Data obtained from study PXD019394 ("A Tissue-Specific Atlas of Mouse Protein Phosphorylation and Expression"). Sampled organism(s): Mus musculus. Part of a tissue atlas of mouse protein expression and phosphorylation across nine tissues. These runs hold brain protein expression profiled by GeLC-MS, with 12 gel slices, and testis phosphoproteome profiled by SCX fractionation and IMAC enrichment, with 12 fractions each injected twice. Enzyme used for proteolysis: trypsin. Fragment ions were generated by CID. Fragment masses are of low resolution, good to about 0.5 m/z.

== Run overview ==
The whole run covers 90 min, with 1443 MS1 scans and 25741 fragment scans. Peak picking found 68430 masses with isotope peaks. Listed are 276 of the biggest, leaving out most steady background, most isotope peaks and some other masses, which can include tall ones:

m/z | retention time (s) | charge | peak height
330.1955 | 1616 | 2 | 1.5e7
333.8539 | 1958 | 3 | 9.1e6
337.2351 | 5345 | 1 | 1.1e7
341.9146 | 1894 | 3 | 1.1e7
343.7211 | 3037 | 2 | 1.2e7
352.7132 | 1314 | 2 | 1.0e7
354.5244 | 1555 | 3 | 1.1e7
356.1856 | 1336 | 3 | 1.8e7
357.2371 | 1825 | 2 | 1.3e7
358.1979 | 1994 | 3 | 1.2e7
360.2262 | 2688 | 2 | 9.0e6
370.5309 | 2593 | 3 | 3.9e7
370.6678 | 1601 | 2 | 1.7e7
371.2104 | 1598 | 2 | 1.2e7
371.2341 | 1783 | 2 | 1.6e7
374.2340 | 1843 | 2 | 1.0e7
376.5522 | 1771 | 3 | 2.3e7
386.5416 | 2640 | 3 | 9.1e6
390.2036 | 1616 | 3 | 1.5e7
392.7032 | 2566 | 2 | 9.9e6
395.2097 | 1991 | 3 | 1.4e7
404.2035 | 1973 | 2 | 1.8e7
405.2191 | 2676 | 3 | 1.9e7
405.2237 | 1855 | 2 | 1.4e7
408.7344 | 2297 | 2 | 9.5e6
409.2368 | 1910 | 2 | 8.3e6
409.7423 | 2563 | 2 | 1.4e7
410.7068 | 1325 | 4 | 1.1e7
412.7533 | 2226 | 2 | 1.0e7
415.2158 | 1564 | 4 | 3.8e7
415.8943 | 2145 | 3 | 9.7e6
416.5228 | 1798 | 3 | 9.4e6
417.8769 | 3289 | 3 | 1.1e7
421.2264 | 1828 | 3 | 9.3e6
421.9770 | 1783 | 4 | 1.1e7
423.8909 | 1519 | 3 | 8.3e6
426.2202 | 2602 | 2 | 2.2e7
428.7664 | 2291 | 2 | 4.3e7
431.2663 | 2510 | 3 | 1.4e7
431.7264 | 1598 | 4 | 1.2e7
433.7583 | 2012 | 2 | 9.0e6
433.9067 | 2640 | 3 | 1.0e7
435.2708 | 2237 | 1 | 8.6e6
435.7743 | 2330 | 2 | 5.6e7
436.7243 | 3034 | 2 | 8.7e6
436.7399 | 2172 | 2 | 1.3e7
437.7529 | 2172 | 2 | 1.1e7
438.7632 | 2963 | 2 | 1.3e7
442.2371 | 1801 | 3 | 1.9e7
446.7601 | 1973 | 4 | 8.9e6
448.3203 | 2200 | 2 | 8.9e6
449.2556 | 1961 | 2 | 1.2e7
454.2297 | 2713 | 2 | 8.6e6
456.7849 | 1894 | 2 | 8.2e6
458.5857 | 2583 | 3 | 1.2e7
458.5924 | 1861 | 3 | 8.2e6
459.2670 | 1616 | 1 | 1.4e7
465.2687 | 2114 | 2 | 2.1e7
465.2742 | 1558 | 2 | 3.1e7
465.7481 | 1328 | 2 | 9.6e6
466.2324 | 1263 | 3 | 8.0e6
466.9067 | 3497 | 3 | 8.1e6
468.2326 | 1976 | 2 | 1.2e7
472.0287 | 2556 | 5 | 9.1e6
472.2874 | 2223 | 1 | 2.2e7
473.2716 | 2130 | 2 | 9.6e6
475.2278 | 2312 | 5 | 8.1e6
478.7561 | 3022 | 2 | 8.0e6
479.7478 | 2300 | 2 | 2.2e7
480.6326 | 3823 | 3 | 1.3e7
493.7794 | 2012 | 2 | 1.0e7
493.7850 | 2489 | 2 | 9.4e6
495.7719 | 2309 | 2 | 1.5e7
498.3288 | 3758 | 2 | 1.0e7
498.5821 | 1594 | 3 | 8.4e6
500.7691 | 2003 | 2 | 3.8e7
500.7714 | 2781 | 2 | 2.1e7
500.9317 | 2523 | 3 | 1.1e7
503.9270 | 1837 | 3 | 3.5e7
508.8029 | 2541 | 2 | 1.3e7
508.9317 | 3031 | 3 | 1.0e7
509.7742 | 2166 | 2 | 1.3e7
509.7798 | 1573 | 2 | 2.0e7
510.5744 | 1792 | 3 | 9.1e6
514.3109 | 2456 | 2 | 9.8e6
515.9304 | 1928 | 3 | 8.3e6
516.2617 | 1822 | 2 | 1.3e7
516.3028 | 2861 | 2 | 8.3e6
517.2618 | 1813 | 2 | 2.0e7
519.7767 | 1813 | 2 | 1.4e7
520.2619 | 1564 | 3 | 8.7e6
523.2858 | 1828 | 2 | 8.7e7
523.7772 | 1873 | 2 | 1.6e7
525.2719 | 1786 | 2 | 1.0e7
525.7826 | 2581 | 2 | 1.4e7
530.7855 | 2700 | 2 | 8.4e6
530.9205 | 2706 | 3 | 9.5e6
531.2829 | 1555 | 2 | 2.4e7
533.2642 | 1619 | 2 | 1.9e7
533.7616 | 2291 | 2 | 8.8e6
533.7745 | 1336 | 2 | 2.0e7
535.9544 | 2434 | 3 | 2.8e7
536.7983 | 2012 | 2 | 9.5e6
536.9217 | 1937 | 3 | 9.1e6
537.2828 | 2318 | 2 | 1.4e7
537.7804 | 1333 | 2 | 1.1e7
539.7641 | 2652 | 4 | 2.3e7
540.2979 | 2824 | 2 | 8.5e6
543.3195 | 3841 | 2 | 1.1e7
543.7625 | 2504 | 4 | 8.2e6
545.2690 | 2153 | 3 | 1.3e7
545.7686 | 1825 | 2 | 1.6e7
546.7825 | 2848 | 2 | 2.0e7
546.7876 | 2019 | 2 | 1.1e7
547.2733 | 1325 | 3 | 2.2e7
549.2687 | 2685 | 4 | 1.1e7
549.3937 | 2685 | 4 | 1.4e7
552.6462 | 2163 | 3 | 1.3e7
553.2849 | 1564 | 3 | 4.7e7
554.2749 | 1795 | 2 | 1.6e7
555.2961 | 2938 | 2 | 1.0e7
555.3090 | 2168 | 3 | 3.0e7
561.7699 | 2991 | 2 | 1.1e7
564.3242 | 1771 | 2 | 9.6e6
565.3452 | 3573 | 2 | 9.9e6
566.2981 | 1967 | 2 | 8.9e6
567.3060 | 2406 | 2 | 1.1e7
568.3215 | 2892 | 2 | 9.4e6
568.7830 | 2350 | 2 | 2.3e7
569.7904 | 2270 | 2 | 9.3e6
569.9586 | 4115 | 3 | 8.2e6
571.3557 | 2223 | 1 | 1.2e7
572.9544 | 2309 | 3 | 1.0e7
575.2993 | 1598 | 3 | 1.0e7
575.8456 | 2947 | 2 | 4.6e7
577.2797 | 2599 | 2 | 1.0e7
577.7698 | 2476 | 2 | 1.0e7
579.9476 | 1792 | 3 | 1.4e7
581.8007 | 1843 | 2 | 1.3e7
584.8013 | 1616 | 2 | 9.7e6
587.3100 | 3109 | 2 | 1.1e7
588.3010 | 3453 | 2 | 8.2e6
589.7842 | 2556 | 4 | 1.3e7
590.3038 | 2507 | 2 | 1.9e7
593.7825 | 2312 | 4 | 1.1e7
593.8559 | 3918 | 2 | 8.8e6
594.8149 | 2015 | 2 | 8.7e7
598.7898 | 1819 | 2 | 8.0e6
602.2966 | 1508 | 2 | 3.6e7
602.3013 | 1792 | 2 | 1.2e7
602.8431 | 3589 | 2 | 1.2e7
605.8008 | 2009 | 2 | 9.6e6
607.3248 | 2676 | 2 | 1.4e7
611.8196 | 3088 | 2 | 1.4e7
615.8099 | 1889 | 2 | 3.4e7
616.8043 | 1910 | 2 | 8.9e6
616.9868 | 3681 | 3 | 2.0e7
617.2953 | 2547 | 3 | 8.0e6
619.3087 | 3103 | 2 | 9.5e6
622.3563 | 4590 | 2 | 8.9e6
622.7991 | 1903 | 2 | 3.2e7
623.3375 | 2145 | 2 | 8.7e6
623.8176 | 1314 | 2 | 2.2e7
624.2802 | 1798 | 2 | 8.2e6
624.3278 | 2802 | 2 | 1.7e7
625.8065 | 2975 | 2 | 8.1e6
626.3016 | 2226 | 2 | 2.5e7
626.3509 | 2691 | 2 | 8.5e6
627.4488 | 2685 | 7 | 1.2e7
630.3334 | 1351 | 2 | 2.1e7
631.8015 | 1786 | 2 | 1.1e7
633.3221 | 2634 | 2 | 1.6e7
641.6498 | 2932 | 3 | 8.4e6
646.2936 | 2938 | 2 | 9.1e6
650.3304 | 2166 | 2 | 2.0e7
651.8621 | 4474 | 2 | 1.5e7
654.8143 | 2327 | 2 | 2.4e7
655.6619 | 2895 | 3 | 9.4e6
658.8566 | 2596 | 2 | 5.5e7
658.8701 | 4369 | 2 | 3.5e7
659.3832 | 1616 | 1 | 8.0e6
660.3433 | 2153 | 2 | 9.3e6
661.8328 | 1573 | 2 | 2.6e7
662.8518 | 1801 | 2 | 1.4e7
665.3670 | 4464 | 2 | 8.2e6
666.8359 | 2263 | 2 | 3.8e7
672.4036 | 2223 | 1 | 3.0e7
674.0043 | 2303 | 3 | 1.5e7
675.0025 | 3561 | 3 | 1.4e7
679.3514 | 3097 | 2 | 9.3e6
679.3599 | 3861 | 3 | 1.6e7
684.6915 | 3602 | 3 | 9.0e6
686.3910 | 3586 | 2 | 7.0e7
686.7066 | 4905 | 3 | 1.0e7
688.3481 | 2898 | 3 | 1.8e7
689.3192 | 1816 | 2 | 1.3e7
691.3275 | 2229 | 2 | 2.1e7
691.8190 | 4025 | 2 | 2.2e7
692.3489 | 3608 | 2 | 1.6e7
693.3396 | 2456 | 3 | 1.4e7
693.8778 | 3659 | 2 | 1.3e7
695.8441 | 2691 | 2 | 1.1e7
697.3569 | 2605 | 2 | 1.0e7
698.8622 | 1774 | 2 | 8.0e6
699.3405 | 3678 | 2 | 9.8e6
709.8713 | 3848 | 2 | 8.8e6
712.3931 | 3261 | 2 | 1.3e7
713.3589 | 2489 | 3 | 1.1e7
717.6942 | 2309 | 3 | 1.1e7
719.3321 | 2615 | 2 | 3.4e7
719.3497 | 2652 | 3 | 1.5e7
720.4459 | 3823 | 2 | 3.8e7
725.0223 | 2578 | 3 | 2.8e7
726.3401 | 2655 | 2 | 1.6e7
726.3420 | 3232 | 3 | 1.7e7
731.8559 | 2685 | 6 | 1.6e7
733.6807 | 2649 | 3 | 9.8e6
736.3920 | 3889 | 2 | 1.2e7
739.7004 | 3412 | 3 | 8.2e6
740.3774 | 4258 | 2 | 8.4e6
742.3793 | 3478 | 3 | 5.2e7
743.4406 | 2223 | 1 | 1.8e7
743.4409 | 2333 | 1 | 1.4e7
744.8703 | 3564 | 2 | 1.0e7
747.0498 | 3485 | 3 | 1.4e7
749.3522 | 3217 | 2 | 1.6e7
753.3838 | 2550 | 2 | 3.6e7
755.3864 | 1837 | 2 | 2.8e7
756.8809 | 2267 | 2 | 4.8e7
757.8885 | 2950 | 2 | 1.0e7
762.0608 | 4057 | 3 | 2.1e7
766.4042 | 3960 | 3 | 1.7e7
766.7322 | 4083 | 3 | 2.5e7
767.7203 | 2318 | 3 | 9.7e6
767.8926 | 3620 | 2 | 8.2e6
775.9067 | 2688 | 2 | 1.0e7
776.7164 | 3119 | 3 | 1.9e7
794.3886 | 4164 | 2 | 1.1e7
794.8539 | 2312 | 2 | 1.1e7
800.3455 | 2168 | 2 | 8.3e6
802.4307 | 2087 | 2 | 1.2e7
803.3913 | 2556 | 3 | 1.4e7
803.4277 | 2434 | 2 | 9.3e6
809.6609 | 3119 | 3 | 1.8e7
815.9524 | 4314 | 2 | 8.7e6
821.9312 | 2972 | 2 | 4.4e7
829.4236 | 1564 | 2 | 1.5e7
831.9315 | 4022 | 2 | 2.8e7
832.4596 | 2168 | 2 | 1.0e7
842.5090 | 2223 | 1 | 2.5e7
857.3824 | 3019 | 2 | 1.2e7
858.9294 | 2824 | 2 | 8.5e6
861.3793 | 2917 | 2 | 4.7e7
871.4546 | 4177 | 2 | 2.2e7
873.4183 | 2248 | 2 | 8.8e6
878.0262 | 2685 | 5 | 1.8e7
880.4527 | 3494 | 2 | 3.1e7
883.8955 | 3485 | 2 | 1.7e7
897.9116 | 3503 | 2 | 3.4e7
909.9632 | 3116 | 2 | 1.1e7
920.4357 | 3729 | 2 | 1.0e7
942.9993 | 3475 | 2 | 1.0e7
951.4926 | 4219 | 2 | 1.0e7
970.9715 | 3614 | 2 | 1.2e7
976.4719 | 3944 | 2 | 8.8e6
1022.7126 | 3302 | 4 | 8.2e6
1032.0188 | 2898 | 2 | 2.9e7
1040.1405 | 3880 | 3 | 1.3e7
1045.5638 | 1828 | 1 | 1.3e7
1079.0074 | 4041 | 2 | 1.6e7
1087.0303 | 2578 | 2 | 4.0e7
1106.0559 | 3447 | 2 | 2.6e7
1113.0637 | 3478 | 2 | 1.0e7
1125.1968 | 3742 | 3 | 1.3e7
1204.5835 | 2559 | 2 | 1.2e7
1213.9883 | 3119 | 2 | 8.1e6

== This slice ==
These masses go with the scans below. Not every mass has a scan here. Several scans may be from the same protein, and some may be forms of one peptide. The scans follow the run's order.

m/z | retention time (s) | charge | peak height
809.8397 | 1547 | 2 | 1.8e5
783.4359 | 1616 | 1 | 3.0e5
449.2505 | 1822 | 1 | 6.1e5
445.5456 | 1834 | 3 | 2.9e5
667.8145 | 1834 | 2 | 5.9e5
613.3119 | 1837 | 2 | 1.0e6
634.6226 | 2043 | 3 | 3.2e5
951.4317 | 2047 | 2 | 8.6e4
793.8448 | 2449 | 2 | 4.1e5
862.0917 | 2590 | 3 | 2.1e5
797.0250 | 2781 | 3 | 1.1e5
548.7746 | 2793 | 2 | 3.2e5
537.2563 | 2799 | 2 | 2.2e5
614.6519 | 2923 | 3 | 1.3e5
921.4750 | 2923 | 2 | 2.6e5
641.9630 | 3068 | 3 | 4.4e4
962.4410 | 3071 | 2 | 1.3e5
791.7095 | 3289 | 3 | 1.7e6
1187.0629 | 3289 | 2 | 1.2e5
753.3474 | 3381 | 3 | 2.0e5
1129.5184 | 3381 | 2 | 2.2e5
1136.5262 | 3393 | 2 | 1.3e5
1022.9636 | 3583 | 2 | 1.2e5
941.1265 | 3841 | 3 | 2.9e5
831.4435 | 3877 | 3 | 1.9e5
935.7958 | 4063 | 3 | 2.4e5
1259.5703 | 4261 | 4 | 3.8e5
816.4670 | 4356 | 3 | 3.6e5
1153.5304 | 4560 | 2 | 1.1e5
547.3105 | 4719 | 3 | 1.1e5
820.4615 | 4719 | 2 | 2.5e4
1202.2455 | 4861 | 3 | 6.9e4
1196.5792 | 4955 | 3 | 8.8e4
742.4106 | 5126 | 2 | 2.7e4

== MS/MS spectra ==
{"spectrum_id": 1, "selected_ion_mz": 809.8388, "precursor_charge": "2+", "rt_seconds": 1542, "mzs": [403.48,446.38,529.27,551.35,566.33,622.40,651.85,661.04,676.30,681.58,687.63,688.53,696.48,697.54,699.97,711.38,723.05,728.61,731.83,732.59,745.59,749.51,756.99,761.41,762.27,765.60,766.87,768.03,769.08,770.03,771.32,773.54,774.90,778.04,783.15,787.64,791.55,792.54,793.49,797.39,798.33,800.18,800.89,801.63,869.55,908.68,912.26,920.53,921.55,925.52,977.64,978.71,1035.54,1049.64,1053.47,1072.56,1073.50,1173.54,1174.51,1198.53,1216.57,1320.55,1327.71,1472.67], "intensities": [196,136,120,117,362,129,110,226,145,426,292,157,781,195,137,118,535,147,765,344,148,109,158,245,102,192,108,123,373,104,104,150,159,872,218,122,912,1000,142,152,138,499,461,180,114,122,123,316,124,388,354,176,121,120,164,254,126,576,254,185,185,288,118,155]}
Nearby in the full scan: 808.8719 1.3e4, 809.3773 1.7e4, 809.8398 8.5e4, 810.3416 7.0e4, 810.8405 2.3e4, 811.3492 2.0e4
Peaks accounted for: 403.48 y(3) | 566.33 y(4) | 681.58 y(5) | 925.52 y(7) | 1072.56 y(8) | 1173.54 y(9) | 1320.55 y(10) | 661.04 y(10)++ | 696.48 y(11)++ | 731.83 y(12)++ | 446.38 b(5) | 1053.47 b(10) | 1216.57 b(11) | 1472.67 b(13) | 529.27 b(6)-H2O | 676.30 b(7)-H2O | 920.53 b(9)-H2O | 1035.54 b(10)-H2O | 1198.53 b(11)-H2O | 1327.71 b(12)-NH3 | 800.89 precursor-H2O++ | 921.55 b(9)-H2O 13C | 1073.50 y(8) 13C | 1174.51 y(9) 13C
Proposed peptides:
* GVAAM[Oxidation]TM[Oxidation]DEDYQQK, 99%

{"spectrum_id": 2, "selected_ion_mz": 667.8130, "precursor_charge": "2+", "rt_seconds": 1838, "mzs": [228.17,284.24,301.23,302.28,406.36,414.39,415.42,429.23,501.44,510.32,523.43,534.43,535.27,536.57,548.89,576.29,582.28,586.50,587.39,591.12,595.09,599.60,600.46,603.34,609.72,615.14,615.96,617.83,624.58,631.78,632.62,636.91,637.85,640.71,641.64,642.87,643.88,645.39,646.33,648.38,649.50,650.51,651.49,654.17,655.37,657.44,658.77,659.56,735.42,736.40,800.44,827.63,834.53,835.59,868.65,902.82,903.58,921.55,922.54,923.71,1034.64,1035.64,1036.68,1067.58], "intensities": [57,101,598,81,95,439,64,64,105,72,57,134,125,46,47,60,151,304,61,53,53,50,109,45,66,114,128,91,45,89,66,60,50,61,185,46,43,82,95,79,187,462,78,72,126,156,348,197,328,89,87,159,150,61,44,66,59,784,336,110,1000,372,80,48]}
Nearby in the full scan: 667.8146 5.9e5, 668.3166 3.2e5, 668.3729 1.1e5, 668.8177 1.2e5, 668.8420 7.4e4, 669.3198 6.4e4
Peaks accounted for: 406.36 y(4) | 735.42 y(7) | 834.53 y(8) | 921.55 y(9) | 1034.64 y(10) | 586.50 y(11)++ | 301.23 b(2) | 414.39 b(3) | 501.44 b(4) | 600.46 b(5) | 800.44 b(7) | 646.33 y(6)-H2O | 284.24 b(2)-NH3 | 582.28 b(5)-H2O | 658.77 precursor-H2O++ | 415.42 b(3) 13C | 736.40 y(7) 13C | 835.59 y(8) 13C | 922.54 y(9) 13C | 1035.64 y(10) 13C
Proposed peptides:
* YHISVAEEGSDK, 99%

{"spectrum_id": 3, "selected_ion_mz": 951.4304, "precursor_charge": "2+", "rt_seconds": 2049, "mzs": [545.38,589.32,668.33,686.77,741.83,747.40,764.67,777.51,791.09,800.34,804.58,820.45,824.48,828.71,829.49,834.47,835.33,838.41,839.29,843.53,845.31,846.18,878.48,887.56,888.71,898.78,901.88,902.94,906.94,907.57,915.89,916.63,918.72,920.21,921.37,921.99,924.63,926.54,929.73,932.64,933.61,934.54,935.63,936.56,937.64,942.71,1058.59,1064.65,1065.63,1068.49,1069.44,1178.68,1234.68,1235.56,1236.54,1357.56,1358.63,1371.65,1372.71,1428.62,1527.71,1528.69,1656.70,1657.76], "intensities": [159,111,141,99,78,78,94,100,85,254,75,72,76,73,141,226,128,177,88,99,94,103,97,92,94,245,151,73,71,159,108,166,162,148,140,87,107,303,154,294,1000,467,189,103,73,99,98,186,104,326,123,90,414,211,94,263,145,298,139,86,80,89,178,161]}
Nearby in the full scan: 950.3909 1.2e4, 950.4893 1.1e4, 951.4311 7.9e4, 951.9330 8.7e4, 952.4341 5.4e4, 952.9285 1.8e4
Peaks accounted for: 545.38 y(5) | 747.40 y(7) | 834.47 y(8) | 1064.65 y(10) | 589.32 y(11)++ | 1234.68 y(12) | 1371.65 y(13) | 668.33 b(5) | 838.41 b(7) | 1068.49 b(9) | 1357.56 b(12) | 1428.62 b(13) | 1527.71 b(14) | 1656.70 b(15) | 820.45 b(7)-H2O | 942.71 precursor-H2O++ | 835.33 y(8) 13C | 839.29 b(7) 13C | 1065.63 y(10) 13C | 1069.44 b(9) 13C | 1235.56 y(12) 13C | 1358.63 b(12) 13C | 1372.71 y(13) 13C | 1528.69 b(14) 13C | 1657.76 b(15) 13C
Proposed peptides:
* C[Carbamidomethyl]E[Methyl]VQHGIDDSSDAVEVK, 90%

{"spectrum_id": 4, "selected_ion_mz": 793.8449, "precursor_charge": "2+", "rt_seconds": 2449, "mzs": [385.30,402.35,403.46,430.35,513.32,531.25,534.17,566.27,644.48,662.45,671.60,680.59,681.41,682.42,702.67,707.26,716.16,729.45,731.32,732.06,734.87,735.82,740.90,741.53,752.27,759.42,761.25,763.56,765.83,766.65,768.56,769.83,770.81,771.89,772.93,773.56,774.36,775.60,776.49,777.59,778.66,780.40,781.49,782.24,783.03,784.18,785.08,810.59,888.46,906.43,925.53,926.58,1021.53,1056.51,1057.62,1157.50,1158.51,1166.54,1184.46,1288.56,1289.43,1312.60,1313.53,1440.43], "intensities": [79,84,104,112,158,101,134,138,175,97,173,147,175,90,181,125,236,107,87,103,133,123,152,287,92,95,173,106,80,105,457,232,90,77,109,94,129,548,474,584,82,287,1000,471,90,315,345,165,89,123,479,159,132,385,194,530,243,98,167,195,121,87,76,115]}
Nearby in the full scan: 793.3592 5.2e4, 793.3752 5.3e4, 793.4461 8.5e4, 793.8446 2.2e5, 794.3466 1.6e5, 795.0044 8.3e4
Relative to scan 1, the neutral mass is about 31.99 Da lighter. Recurring here: that scan's y(3), y(4), y(5) and y(7). Moved by the same mass, divided by the ion's charge: scan 1's b(10) to 1021.53, b(11) to 1184.46, y(10) to 1288.56, y(11)++ to 680.59, y(12)++ to 716.16.
Peaks accounted for: 403.46 y(3) | 566.27 y(4) | 681.41 y(5) | 810.59 y(6) | 925.53 y(7) | 1056.51 y(8) | 1157.50 y(9) | 1288.56 y(10) | 680.59 y(11)++ | 716.16 y(12)++ | 430.35 b(5) | 531.25 b(6) | 662.45 b(7) | 777.59 b(8) | 906.43 b(9) | 1021.53 b(10) | 1184.46 b(11) | 1312.60 b(12) | 385.30 y(3)-H2O | 513.32 b(6)-H2O | 759.42 b(8)-H2O | 888.46 b(9)-H2O | 1166.54 b(11)-H2O | 402.35 a(5) | 785.08 precursor-H2O++ | 682.42 y(5) 13C | 778.66 b(8) 13C | 926.58 y(7) 13C | 1057.62 y(8) 13C | 1158.51 y(9) 13C | 1289.43 y(10) 13C | 1313.53 b(12) 13C
Proposed peptides:
* GVAAMTMDEDYQQK, 99%

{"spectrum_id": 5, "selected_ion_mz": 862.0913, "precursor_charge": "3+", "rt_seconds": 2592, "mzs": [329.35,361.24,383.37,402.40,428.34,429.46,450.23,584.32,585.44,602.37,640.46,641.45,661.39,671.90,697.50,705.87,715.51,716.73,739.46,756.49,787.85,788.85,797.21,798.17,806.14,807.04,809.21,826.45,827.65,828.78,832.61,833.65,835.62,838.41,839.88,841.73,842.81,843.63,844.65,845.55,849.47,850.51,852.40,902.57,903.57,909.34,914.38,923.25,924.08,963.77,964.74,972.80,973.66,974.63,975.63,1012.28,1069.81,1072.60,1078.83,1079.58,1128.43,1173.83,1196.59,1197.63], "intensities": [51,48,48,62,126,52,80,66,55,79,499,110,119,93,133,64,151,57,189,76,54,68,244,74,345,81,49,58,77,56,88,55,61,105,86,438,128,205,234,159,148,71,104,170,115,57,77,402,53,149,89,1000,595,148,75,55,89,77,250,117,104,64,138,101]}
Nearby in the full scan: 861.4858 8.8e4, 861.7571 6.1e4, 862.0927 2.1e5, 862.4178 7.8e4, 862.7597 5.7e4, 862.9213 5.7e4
Peaks accounted for: 329.35 y(3) | 428.34 y(4) | 640.46 y(6) | 739.46 y(7) | 902.57 y(8) | 1173.83 y(11) | 705.87 b(12)++ | 756.49 b(13)++ | 806.14 b(14)++ | 841.73 b(15)++ | 923.25 b(16)++ | 972.80 b(17)++ | 1078.83 b(19)++ | 1128.43 b(20)++ | 832.61 b(15)-H2O++ | 963.77 b(17)-H2O++ | 1069.81 b(19)-H2O++ | 641.45 y(6) 13C | 903.57 y(8) 13C
Proposed peptides:
* KTHIQDNHDGTYTVAYVPDVPGR with an M+1 precursor, 60%
* KTHIQDN[Deamidated]HDGTYTVAYVPDVPGR, 20%
* KTHIQ[Deamidated]DNHDGTYTVAYVPDVPGR, 5%

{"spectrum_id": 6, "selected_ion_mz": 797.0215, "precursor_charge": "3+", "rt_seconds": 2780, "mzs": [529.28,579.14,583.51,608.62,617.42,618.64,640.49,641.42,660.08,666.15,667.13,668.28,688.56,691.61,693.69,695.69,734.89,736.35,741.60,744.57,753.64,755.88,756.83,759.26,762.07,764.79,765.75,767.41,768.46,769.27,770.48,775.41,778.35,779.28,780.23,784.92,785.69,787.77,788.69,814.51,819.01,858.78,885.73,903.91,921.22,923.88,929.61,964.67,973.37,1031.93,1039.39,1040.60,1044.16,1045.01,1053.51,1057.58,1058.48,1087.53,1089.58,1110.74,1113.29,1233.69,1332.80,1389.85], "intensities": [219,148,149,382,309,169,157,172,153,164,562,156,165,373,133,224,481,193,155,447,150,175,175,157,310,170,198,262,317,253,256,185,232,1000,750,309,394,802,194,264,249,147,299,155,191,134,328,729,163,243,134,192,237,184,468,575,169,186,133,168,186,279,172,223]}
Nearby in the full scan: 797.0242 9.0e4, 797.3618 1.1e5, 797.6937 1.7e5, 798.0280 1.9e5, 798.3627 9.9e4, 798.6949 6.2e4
Peaks accounted for: 583.51 y(5) | 814.51 y(7) | 929.61 y(8) | 1057.58 y(9) | 579.14 y(10)++ | 768.46 y(13)++ | 819.01 y(14)++ | 753.64 b(8) | 1233.69 b(12) | 617.42 b(12)++ | 1332.80 b(13) | 667.13 b(13)++ | 903.91 b(17)++ | 608.62 b(12)-H2O++ | 1113.29 b(21)-H2O++ | 640.49 y(6) or b(7) | 1040.60 b(20)++ or y(9)-NH3 | 1058.48 y(9) 13C
Proposed peptides:
* VANPSGNLTDTYVQDC[Propionamide]GDGTYK, 40%

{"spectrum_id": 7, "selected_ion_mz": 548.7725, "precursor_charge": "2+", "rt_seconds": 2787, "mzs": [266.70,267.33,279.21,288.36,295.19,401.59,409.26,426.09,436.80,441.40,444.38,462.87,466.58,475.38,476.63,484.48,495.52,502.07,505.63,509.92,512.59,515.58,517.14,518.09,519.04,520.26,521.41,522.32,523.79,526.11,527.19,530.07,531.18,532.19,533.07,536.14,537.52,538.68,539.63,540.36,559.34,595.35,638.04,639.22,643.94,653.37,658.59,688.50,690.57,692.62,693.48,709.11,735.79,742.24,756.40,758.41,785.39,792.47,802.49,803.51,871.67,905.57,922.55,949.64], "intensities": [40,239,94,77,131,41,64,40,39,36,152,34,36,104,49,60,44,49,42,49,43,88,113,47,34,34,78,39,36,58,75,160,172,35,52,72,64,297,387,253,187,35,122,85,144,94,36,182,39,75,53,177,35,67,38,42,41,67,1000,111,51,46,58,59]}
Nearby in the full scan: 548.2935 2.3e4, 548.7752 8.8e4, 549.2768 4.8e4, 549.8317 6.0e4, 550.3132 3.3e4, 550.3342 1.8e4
Peaks accounted for: 288.36 y(2) | 444.38 y(4) | 559.34 y(5) | 688.50 y(6) | 802.49 y(7) | 949.64 y(8) | 475.38 y(8)++ | 295.19 b(2) | 409.26 b(3) | 653.37 b(5) | 922.55 b(8) | 520.26 b(4)-H2O | 792.47 b(7)-NH3 | 905.57 b(8)-NH3 | 267.33 a(2) | 539.63 precursor-H2O++ | 803.51 y(7) 13C
Proposed peptides:
* FFNEDGVIR, 99%

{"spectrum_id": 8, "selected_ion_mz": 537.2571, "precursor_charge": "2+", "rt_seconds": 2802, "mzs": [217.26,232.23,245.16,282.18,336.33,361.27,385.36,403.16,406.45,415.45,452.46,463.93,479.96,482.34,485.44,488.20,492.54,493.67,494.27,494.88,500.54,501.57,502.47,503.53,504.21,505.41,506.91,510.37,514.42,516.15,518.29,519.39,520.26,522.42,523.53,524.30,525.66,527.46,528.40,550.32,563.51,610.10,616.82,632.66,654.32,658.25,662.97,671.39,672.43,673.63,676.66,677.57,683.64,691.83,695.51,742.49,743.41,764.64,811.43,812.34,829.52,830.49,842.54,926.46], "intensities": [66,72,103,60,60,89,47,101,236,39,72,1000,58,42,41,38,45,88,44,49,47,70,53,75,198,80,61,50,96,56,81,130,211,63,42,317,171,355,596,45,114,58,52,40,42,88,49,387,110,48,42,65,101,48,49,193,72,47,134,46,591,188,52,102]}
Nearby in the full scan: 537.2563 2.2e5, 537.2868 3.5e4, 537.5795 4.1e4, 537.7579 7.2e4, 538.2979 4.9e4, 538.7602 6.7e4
Peaks accounted for: 232.23 y(2) | 361.27 y(3) | 524.30 y(4) | 671.39 y(5) | 742.49 y(6) | 829.52 y(7) | 926.46 y(8) | 463.93 y(8)++ | 245.16 b(2) | 403.16 b(4) | 550.32 b(5) | 842.54 b(7) | 654.32 y(5)-NH3 | 811.43 y(7)-H2O | 406.45 y(7)-H2O++ | 217.26 a(2) | 528.40 precursor-H2O++ | 672.43 y(5) 13C | 743.41 y(6) 13C | 830.49 y(7) 13C
Proposed peptides:
* FPSAFYEGR, 99%

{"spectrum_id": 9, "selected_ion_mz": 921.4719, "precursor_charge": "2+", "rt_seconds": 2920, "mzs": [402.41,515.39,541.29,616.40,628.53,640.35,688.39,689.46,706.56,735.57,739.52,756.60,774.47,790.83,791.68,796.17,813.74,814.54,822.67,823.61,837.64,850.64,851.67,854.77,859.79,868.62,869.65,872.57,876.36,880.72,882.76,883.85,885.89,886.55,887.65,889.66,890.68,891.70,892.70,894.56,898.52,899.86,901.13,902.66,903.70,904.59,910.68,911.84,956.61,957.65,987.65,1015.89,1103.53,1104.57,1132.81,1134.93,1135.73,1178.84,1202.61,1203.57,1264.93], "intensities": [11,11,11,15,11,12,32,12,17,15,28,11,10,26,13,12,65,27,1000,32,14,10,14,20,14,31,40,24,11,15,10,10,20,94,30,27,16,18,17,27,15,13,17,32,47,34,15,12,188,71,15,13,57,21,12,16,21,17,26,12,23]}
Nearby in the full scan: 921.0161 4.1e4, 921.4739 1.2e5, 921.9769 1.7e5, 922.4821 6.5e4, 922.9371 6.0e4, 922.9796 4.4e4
Peaks accounted for: 956.61 y(9) | 1103.53 y(10) | 1202.61 y(11) | 822.67 y(15)++ | 739.52 b(7) | 886.55 b(8) | 868.62 b(8)-H2O | 887.65 b(8) 13C | 957.65 y(9) 13C | 1104.57 y(10) 13C | 1203.57 y(11) 13C
Proposed peptides:
* VVPTNEVM[Oxidation]PGGETLNLR, 99%

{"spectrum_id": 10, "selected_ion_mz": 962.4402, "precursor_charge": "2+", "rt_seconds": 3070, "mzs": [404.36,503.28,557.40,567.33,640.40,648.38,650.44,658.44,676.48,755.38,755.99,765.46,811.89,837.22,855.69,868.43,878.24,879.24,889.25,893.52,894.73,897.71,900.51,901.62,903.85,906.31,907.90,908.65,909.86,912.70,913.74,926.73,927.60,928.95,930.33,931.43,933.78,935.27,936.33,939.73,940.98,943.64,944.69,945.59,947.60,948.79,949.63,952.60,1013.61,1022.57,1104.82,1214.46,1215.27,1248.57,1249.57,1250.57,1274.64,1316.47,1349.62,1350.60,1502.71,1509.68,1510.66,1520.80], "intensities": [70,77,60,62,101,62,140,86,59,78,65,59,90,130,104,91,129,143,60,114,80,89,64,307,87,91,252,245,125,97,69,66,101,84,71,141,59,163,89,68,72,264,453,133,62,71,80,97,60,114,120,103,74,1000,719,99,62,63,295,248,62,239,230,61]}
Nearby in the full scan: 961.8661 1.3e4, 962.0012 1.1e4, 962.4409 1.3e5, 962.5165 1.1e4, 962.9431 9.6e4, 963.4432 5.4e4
Peaks accounted for: 404.36 y(3) | 503.28 y(4) | 650.44 y(5) | 765.46 y(6) | 893.52 y(7) | 1022.57 y(8) | 1248.57 y(10) | 1349.62 y(11) | 1509.68 y(12) | 811.89 y(13)++ | 855.69 y(14)++ | 906.31 y(15)++ | 676.48 b(6) | 1274.64 b(11) | 1520.80 b(13) | 567.33 y(9)-H2O++ | 557.40 b(5)-H2O | 658.44 b(6)-H2O | 1013.61 b(9)-H2O | 1502.71 b(13)-H2O | 648.38 a(6) | 1249.57 y(10) 13C | 1350.60 y(11) 13C | 1510.66 y(12) 13C
Proposed peptides:
* LTSIC[Carbamidomethyl]TPEEQDFVNDR, 99%

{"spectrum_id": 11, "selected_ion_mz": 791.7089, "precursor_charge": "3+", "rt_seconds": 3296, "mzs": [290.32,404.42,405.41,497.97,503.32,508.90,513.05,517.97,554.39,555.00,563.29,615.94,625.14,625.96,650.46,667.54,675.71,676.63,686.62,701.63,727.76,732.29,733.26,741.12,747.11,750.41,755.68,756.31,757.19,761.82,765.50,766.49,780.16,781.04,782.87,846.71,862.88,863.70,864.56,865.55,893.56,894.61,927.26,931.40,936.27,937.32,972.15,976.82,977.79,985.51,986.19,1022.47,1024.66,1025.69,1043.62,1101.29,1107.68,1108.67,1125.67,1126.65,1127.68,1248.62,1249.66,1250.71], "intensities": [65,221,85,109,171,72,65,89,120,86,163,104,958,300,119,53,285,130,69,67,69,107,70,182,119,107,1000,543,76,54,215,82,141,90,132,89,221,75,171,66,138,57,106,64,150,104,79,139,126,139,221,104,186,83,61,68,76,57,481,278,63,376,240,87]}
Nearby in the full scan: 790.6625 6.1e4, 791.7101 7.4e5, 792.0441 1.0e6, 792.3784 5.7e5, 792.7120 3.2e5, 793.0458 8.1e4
Against scan 10, the neutral mass is about 449.24 Da heavier. The peaks in common include scan 10's y(3), y(4), y(5), y(6), y(7), y(8) and y(10). Shifted by that mass: that scan's b(6) to 1125.67 (b(11) here).
Peaks accounted for: 290.32 y(2) | 404.42 y(3) | 503.32 y(4) | 650.46 y(5) | 765.50 y(6) | 893.56 y(7) | 1022.47 y(8) | 1248.62 y(10) | 625.14 y(10)++ | 675.71 y(11)++ | 755.68 y(12)++ | 864.56 b(9) | 1024.66 b(10) | 513.05 b(10)++ | 1125.67 b(11) | 741.12 b(14)++ | 862.88 b(16)++ | 936.27 b(17)++ | 985.51 b(18)++ | 615.94 y(10)-H2O++ | 1107.68 b(11)-H2O | 554.39 b(11)-H2O++ | 667.54 b(13)-H2O++ | 927.26 b(17)-H2O++ | 563.29 b(11)++ or b(6) | 405.41 y(3) 13C | 766.49 y(6) 13C | 865.55 b(9) 13C | 894.61 y(7) 13C | 1025.69 b(10) 13C | 1108.67 b(11)-H2O 13C | 1126.65 b(11) 13C | 1249.66 y(10) 13C
Proposed peptides:
* ALGAHLTSIC[Carbamidomethyl]TPEEQDFVNDR, 99%

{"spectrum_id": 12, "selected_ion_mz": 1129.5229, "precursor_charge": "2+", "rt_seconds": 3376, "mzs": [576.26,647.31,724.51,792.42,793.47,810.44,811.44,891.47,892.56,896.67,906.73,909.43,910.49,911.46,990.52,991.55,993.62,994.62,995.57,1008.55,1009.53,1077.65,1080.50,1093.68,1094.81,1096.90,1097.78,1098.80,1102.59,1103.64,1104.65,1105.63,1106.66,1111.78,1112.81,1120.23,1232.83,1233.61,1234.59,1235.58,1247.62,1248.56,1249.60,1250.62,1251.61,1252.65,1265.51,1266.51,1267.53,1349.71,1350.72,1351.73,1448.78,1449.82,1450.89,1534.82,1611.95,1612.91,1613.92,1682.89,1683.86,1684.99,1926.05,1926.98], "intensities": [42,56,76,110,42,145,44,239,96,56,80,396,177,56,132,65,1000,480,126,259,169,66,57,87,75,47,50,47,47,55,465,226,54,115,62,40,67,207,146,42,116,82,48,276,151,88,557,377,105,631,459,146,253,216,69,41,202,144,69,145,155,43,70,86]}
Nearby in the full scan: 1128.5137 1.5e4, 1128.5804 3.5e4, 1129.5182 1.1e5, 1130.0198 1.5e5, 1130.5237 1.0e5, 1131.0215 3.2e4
Peaks accounted for: 724.51 y(6) | 896.67 y(8) | 993.62 y(9) | 1250.62 y(11) | 1349.71 y(12) | 1448.78 y(13) | 1611.95 y(14) | 1682.89 y(15) | 576.26 b(6) | 647.31 b(7) | 810.44 b(8) | 909.43 b(9) | 1008.55 b(10) | 1265.51 b(12) | 1534.82 b(15) | 1926.05 b(18) | 1233.61 y(11)-NH3 | 792.42 b(8)-H2O | 990.52 b(10)-H2O | 1247.62 b(12)-H2O | 891.47 b(9)-H2O or y(16)++ | 793.47 b(8)-H2O 13C | 811.44 b(8) 13C | 910.49 b(9) 13C | 991.55 b(10)-H2O 13C | 994.62 y(9) 13C | 1009.53 b(10) 13C | 1234.59 y(11)-NH3 13C | 1251.61 y(11) 13C | 1266.51 b(12) 13C | 1350.72 y(12) 13C | 1449.82 y(13) 13C | 1612.91 y(14) 13C | 1683.86 y(15) 13C | 1926.98 b(18) 13C
Proposed peptides:
* DGSC[Carbamidomethyl]GVAYVVQEPGDYEVSVK, 99%

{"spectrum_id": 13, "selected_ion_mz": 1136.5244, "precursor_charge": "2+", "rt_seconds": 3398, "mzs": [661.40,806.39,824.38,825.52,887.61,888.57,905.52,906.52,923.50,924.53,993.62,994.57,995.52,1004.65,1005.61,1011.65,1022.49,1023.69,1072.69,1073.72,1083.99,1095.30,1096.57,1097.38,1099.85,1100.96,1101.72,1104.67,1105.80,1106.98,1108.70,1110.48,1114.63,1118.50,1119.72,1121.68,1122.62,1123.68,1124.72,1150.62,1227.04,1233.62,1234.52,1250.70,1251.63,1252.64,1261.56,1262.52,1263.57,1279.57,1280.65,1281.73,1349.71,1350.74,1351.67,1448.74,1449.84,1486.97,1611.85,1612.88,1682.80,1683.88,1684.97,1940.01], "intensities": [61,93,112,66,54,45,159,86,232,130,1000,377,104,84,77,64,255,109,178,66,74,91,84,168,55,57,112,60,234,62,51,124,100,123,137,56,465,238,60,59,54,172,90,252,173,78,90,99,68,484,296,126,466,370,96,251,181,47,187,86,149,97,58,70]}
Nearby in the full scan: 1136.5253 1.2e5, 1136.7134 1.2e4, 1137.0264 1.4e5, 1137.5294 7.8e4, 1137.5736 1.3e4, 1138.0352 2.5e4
Peaks accounted for: nothing assigned
Proposed peptides: no confident match

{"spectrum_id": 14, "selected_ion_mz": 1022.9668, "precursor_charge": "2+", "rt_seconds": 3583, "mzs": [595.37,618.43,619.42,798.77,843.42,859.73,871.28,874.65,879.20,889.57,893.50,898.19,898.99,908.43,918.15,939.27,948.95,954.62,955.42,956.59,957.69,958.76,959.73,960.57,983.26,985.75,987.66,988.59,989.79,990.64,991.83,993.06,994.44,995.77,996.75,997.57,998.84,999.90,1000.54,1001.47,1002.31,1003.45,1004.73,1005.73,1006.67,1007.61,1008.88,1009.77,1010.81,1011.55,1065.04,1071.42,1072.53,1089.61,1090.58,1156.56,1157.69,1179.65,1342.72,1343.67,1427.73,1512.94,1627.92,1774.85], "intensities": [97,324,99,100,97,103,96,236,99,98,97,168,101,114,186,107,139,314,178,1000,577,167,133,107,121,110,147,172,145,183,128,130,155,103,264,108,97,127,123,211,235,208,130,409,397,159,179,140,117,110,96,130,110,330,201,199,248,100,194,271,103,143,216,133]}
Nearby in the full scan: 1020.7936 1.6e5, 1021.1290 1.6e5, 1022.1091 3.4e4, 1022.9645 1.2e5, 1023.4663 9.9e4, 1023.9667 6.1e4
Peaks accounted for: 618.43 y(5) | 956.59 y(8) | 1156.56 y(10) | 1342.72 y(11) | 1512.94 y(13) | 1627.92 y(14) | 879.20 y(15)++ | 889.57 b(7) | 1089.61 b(9) | 1427.73 b(12) | 1000.54 b(8)-H2O | 1001.47 b(8)-NH3 | 1071.42 b(9)-H2O | 619.42 y(5) 13C | 957.69 y(8) 13C | 1090.58 b(9) 13C
Proposed peptides:
* C[Carbamidomethyl]QEN[Deamidated]GLWEAPQISC[Carbamidomethyl]VPR, 95%

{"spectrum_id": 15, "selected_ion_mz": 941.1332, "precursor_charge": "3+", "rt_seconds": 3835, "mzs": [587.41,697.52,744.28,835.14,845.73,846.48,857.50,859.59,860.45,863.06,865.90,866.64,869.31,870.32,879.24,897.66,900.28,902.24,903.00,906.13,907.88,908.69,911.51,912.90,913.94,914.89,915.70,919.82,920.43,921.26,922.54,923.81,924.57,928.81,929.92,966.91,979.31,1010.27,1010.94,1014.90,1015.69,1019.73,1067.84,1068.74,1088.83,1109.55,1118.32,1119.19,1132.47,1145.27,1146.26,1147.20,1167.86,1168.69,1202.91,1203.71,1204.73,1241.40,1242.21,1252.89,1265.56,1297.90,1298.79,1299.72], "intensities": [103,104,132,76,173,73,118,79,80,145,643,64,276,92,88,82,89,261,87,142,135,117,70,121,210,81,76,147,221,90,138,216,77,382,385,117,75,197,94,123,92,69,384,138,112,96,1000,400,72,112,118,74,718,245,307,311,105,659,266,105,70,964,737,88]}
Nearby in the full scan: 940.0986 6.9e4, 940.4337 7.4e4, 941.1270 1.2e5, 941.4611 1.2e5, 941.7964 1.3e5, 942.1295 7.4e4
Peaks accounted for: 697.52 y(7) | 897.66 y(9) | 744.28 y(14)++ | 845.73 y(16)++ | 902.24 y(17)++ | 966.91 y(18)++ | 1010.27 y(19)++ | 1067.84 y(20)++ | 1118.32 y(21)++ | 1167.86 y(22)++ | 1241.40 y(23)++ | 1297.90 y(24)++ | 587.41 b(5) | 1132.47 b(10) | 1203.71 b(22)++
Proposed peptides:
* VQLM[Oxidation]VTDSELSDQFSIDTVGSHGAIR, 90%

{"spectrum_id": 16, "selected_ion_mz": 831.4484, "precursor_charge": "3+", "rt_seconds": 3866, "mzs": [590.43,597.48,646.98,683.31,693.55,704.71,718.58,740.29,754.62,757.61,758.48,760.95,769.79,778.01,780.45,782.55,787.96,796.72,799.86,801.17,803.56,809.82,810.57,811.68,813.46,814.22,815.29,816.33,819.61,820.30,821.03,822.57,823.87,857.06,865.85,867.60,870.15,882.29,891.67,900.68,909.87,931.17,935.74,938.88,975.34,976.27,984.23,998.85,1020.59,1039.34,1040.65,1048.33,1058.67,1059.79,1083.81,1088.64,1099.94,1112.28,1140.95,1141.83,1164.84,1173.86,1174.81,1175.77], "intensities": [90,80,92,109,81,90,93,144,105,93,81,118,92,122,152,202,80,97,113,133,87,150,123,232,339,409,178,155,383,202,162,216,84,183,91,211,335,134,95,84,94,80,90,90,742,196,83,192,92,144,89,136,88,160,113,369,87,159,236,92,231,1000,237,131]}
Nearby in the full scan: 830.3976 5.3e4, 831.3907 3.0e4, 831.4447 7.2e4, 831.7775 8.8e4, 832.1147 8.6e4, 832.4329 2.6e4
Peaks accounted for: 780.45 y(7) | 867.60 y(8) | 870.15 y(17)++ | 998.85 y(19)++ | 1048.33 y(20)++ | 1083.81 y(21)++ | 1112.28 y(22)++ | 590.43 b(13)++ | 646.98 b(14)++ | 778.01 b(16)++ | 813.46 b(17)++ | 857.06 b(18)++ | 900.68 b(19)++ | 1088.64 b(22)++ | 1173.86 b(24)++
Proposed peptides:
* GLVGAVTRPTGGIIDM[Oxidation]ASSTFQGIK, 99%

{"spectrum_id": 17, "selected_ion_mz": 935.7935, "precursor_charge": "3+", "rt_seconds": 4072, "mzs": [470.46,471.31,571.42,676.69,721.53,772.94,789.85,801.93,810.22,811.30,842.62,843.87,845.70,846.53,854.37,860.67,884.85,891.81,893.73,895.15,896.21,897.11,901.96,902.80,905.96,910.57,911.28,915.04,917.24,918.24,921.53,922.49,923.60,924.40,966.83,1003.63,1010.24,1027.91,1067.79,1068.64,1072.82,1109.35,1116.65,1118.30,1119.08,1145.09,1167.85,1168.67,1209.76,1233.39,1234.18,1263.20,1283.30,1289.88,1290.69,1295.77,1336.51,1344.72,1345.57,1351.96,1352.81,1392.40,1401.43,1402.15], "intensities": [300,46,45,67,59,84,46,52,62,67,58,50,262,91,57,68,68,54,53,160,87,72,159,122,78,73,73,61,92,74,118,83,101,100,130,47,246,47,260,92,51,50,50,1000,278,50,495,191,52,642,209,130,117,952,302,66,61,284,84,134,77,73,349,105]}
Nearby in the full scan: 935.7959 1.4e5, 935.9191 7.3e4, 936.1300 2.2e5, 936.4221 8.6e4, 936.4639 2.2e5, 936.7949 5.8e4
Relative to scan 15, the neutral mass is about 16.02 Da lighter. The peaks in common include scan 15's y(16)++, y(17)++, y(18)++, y(19)++, y(20)++, y(21)++ and y(22)++. Moved by the same mass, divided by the ion's charge: that scan's b(5) to 571.42, b(10) to 1116.65, y(23)++ to 1233.39, y(24)++ to 1289.88.
Peaks accounted for: 801.93 y(15)++ | 845.70 y(16)++ | 901.96 y(17)++ | 966.83 y(18)++ | 1010.24 y(19)++ | 1067.79 y(20)++ | 1118.30 y(21)++ | 1167.85 y(22)++ | 1233.39 y(23)++ | 1289.88 y(24)++ | 571.42 b(5) | 1003.63 b(9) | 1116.65 b(10) | 1344.72 y(25)-H2O++
Proposed peptides:
* VQLMVTDSELSDQFSIDTVGSHGAIR, 90%

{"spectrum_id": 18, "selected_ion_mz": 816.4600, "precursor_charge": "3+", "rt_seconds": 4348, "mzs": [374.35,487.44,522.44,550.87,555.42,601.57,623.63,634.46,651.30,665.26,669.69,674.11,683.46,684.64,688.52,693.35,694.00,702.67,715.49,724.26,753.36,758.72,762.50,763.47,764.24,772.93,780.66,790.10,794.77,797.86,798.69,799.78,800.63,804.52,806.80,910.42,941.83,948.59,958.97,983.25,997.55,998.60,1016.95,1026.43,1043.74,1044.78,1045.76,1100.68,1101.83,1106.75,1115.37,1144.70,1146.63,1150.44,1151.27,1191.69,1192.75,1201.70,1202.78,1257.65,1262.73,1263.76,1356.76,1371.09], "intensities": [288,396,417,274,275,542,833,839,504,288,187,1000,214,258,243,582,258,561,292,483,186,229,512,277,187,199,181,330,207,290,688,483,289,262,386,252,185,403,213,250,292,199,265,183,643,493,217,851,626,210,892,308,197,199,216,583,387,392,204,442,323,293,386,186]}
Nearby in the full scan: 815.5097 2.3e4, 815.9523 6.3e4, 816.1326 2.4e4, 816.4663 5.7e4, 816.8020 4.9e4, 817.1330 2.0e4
Peaks accounted for: 1043.74 y(9) | 522.44 y(9)++ | 1100.68 y(10) | 550.87 y(10)++ | 1201.70 y(11) | 601.57 y(11)++ | 651.30 y(12)++ | 715.49 y(13)++ | 1151.27 b(22)++ | 555.42 y(5)-NH3 | 694.00 b(14)-H2O++ | 1106.75 b(21)-H2O++ | 1044.78 y(9) 13C | 1101.83 y(10) 13C | 1202.78 y(11) 13C
Proposed peptides:
* AIVHAVGQELQ[Deamidated]VTGPFNLQLIAK, 35%
* AIVHAVGQELQVTGPFNLQLIAK with an M+1 precursor, 10%
* AIVHAVGQ[Deamidated]ELQVTGPFNLQLIAK, 10%
* AIVHAVGQELQVTGPFN[Deamidated]LQLIAK, 10%

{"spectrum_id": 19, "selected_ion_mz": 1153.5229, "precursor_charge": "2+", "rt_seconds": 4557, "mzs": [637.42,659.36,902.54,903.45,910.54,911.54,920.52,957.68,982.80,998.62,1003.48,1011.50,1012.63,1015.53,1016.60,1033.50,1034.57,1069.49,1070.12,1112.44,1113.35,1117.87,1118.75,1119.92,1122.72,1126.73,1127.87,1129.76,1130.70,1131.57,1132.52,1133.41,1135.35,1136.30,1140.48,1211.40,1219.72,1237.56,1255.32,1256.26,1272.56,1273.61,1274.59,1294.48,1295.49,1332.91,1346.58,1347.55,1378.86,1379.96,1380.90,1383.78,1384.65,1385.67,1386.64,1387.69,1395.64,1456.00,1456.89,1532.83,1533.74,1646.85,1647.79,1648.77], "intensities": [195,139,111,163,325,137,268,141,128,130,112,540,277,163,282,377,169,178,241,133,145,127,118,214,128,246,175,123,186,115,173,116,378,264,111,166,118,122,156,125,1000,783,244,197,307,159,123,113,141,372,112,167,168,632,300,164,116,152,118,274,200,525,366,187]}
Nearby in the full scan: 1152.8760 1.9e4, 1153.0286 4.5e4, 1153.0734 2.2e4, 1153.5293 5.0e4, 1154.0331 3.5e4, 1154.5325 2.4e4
Peaks accounted for: 637.42 y(5) | 910.54 y(7) | 1011.50 y(8) | 1272.56 y(10) | 1385.67 y(11) | 1532.83 y(12) | 1646.85 y(13) | 659.36 b(6) | 920.52 b(8) | 1033.50 b(9) | 1294.48 b(11) | 1395.64 b(12) | 902.54 b(8)-H2O | 903.45 b(8)-NH3 | 1015.53 b(9)-H2O | 1016.60 b(9)-NH3 | 911.54 y(7) 13C | 1012.63 y(8) 13C | 1034.57 b(9) 13C | 1273.61 y(10) 13C | 1386.64 y(11) 13C | 1533.74 y(12) 13C | 1647.79 y(13) 13C
Proposed peptides:
* SSQQDINFINFTC[Carbamidomethyl]LTEMEK with an M+1 precursor, 65%
* SSQQDINFIN[Deamidated]FTC[Carbamidomethyl]LTEMEK, 25%
Deamidation and a 13C precursor both add about 1 Da.

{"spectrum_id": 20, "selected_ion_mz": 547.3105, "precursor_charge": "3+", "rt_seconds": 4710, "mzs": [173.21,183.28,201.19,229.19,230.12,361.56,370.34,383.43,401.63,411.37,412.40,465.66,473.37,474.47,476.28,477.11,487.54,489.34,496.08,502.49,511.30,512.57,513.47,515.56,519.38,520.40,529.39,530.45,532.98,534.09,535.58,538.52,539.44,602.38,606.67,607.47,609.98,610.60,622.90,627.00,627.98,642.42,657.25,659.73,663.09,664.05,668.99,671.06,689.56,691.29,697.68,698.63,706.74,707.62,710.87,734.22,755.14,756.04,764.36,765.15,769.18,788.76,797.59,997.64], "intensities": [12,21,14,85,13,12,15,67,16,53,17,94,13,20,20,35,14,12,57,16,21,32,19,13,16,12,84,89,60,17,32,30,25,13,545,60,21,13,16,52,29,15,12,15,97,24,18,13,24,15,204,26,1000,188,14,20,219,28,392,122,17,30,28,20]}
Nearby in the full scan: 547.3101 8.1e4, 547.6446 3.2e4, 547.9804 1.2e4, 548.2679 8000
Peaks accounted for: 476.28 y(9)++ | 532.98 y(10)++ | 606.67 y(11)++ | 663.09 y(12)++ | 706.74 y(13)++ | 764.36 y(14)++ | 229.19 b(2) | 689.56 b(6) | 697.68 y(13)-H2O++ | 755.14 y(14)-H2O++ | 411.37 b(4)-H2O | 465.66 y(13)-H2O+++ or y(13)-NH3+++ | 412.40 b(4)-H2O 13C
Proposed peptides:
* IDSIFIVLEAGIGHR, 99%

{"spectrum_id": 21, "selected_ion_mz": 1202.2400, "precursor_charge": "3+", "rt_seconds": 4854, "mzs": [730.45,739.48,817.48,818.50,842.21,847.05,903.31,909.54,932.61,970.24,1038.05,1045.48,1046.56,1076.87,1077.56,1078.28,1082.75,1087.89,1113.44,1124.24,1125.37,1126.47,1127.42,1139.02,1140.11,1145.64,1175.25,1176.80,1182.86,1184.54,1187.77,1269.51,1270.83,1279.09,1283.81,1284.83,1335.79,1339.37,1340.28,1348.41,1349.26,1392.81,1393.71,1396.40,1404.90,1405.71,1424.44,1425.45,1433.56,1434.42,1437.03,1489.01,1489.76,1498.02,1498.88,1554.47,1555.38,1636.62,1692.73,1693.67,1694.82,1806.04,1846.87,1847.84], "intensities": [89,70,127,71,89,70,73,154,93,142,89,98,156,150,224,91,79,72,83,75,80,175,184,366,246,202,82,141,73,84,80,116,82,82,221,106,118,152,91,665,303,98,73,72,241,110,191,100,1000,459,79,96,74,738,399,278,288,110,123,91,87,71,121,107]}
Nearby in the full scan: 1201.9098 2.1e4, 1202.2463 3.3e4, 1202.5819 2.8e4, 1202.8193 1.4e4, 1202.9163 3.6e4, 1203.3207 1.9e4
Peaks accounted for: 1113.44 y(9) | 1077.56 y(19)++ | 1127.42 y(20)++ | 1176.80 y(21)++ | 1348.41 y(24)++ | 1433.56 y(26)++ | 1498.02 y(27)++ | 1636.62 y(29)++ | 1145.64 y(30)+++ | 739.48 b(6) | 909.54 b(8) | 1396.40 y(25)-H2O++ | 932.61 b(17)-H2O++ or y(8)-H2O | 970.24 b(18)++ or y(17)++
Proposed peptides:
* VAYYIEGIENTVVTLSEGHSSQ[Deamidated]IYNVEM[Oxidation]DQAK, 30%
* VAYYIEGIEN[Deamidated]TVVTLSEGHSSQIYNVEM[Oxidation]DQAK, 20%
* VAYYIEGIENTVVTLSEGHSSQIYNVEM[Oxidation]DQAK with an M+1 precursor, 15%

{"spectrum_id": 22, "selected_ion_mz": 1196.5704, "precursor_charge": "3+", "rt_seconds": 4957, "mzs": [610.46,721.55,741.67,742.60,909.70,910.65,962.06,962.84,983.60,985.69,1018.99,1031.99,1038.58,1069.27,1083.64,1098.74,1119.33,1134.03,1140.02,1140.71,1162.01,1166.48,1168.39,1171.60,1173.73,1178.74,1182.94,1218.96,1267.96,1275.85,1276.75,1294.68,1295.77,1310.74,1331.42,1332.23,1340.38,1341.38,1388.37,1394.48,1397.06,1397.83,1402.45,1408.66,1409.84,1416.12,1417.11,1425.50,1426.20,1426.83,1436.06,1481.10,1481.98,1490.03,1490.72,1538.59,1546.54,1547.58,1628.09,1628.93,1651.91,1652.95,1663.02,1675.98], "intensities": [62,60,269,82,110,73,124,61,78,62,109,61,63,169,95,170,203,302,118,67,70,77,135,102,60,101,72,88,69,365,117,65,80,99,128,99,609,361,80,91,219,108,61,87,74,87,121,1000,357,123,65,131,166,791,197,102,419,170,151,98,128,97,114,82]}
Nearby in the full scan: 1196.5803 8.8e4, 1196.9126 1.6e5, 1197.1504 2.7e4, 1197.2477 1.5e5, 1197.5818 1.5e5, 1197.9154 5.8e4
Peaks accounted for: 962.06 y(17)++ | 1069.27 y(19)++ | 1168.39 y(21)++ | 1218.96 y(22)++ | 1275.85 y(23)++ | 1340.38 y(24)++ | 1397.06 y(25)++ | 1490.03 y(27)++ | 1546.54 y(28)++ | 1628.09 y(29)++ | 1140.02 y(30)+++ | 610.46 b(5) | 1408.66 y(12)-NH3 | 1425.50 y(12) or y(26)++ | 1409.84 y(12)-NH3 13C
Proposed peptides:
* VAYYIEGIENTVVTLSEGHSSQIYNVEMDQAK, 90%

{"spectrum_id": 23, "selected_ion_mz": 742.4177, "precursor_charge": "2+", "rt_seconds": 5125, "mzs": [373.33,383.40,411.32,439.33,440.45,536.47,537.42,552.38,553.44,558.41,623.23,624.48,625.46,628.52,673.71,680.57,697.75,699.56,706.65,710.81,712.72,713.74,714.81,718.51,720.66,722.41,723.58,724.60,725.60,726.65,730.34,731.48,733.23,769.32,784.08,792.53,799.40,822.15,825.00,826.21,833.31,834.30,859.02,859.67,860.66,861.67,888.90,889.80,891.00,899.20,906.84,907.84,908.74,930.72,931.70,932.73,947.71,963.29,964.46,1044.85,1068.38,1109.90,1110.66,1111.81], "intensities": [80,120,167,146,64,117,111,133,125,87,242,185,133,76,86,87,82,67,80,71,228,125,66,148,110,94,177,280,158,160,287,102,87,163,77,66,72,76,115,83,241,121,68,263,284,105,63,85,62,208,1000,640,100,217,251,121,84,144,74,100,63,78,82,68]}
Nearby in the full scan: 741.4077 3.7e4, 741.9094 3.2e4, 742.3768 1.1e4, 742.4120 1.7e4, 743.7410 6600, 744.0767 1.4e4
Peaks accounted for: nothing assigned
Proposed peptides: unknown

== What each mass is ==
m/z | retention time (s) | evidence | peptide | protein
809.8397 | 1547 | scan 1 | GVAAM[Oxidation]TM[Oxidation]DEDYQQK | Vps13a
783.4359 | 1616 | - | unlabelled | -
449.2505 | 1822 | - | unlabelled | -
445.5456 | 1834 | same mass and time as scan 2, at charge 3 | YHISVAEEGSDK | Vps13a
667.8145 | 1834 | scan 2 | YHISVAEEGSDK | Vps13a
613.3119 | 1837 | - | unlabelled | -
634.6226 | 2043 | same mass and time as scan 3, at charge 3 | C[Carbamidomethyl]E[Methyl]VQHGIDDSSDAVEVK | Bcan
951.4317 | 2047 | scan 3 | C[Carbamidomethyl]E[Methyl]VQHGIDDSSDAVEVK | Bcan
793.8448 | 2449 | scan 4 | GVAAMTMDEDYQQK | Vps13a
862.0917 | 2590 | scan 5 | KTHIQDNHDGTYTVAYVPDVPGR with an M+1 precursor (modification uncertain) | Flna
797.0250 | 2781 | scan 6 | VANPSGNLTDTYVQDC[Propionamide]GDGTYK (only a guess) | Flna, if the peptide is right
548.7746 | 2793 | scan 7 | FFNEDGVIR | Vps13a
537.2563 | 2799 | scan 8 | FPSAFYEGR | Dock9
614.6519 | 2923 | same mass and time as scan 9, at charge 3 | VVPTNEVM[Oxidation]PGGETLNLR | Vps13a
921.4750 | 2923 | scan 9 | VVPTNEVM[Oxidation]PGGETLNLR | Vps13a
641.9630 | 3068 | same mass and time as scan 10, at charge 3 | LTSIC[Carbamidomethyl]TPEEQDFVNDR | Bcan
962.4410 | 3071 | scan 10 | LTSIC[Carbamidomethyl]TPEEQDFVNDR | Bcan
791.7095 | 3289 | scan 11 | ALGAHLTSIC[Carbamidomethyl]TPEEQDFVNDR | Bcan
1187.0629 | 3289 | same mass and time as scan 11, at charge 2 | ALGAHLTSIC[Carbamidomethyl]TPEEQDFVNDR | Bcan
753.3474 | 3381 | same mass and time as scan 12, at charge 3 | DGSC[Carbamidomethyl]GVAYVVQEPGDYEVSVK | Flna
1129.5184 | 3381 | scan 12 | DGSC[Carbamidomethyl]GVAYVVQEPGDYEVSVK | Flna
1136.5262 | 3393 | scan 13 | unlabelled | -
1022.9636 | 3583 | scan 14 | C[Carbamidomethyl]QEN[Deamidated]GLWEAPQISC[Carbamidomethyl]VPR | Bcan
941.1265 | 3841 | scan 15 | VQLM[Oxidation]VTDSELSDQFSIDTVGSHGAIR | Vps13a
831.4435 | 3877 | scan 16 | GLVGAVTRPTGGIIDM[Oxidation]ASSTFQGIK | Vps13a
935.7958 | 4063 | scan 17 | VQLMVTDSELSDQFSIDTVGSHGAIR | Vps13a
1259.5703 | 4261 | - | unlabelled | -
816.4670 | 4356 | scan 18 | AIVHAVGQELQ[Deamidated]VTGPFNLQLIAK (only a guess) | Cad, if the peptide is right
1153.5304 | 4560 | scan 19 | SSQQDINFINFTC[Carbamidomethyl]LTEMEK with an M+1 precursor (uncertain) | Vps13a
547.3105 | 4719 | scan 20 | IDSIFIVLEAGIGHR | Vps13a
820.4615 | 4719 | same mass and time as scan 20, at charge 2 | IDSIFIVLEAGIGHR | Vps13a
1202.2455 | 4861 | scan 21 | VAYYIEGIENTVVTLSEGHSSQ[Deamidated]IYNVEM[Oxidation]DQAK (only a guess) | Vps13a, if the peptide is right
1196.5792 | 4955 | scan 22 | VAYYIEGIENTVVTLSEGHSSQIYNVEMDQAK | Vps13a
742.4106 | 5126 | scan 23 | unlabelled | -

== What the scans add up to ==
- Scans 1, 2, 4, 7, 9, 15, 16, 17, 19, 20 and 22: 9 peptides of Intermembrane lipid transfer protein VPS13A (Vps13a, Q5H8C4). These scans cover residues 1702-1733, 2114-2145, 2166-2184, 2252-2277, 2316-2327, 2923-2936, 2993-3017 and 3033-3041 of its 3166 residues. Scan 21 may belong here too.
- Scans 3, 10, 11 and 14: 4 peptides of Brevican core protein (Bcan, Q61361). These scans cover residues 136-152, 694-714 and 834-850 of its 883 residues.
- Scans 5 and 12: 2 peptides of Filamin-A (Flna, Q8BTM8). These scans cover residues 1593-1615 and 2290-2310 of its 2647 residues. Scan 6 may belong here too.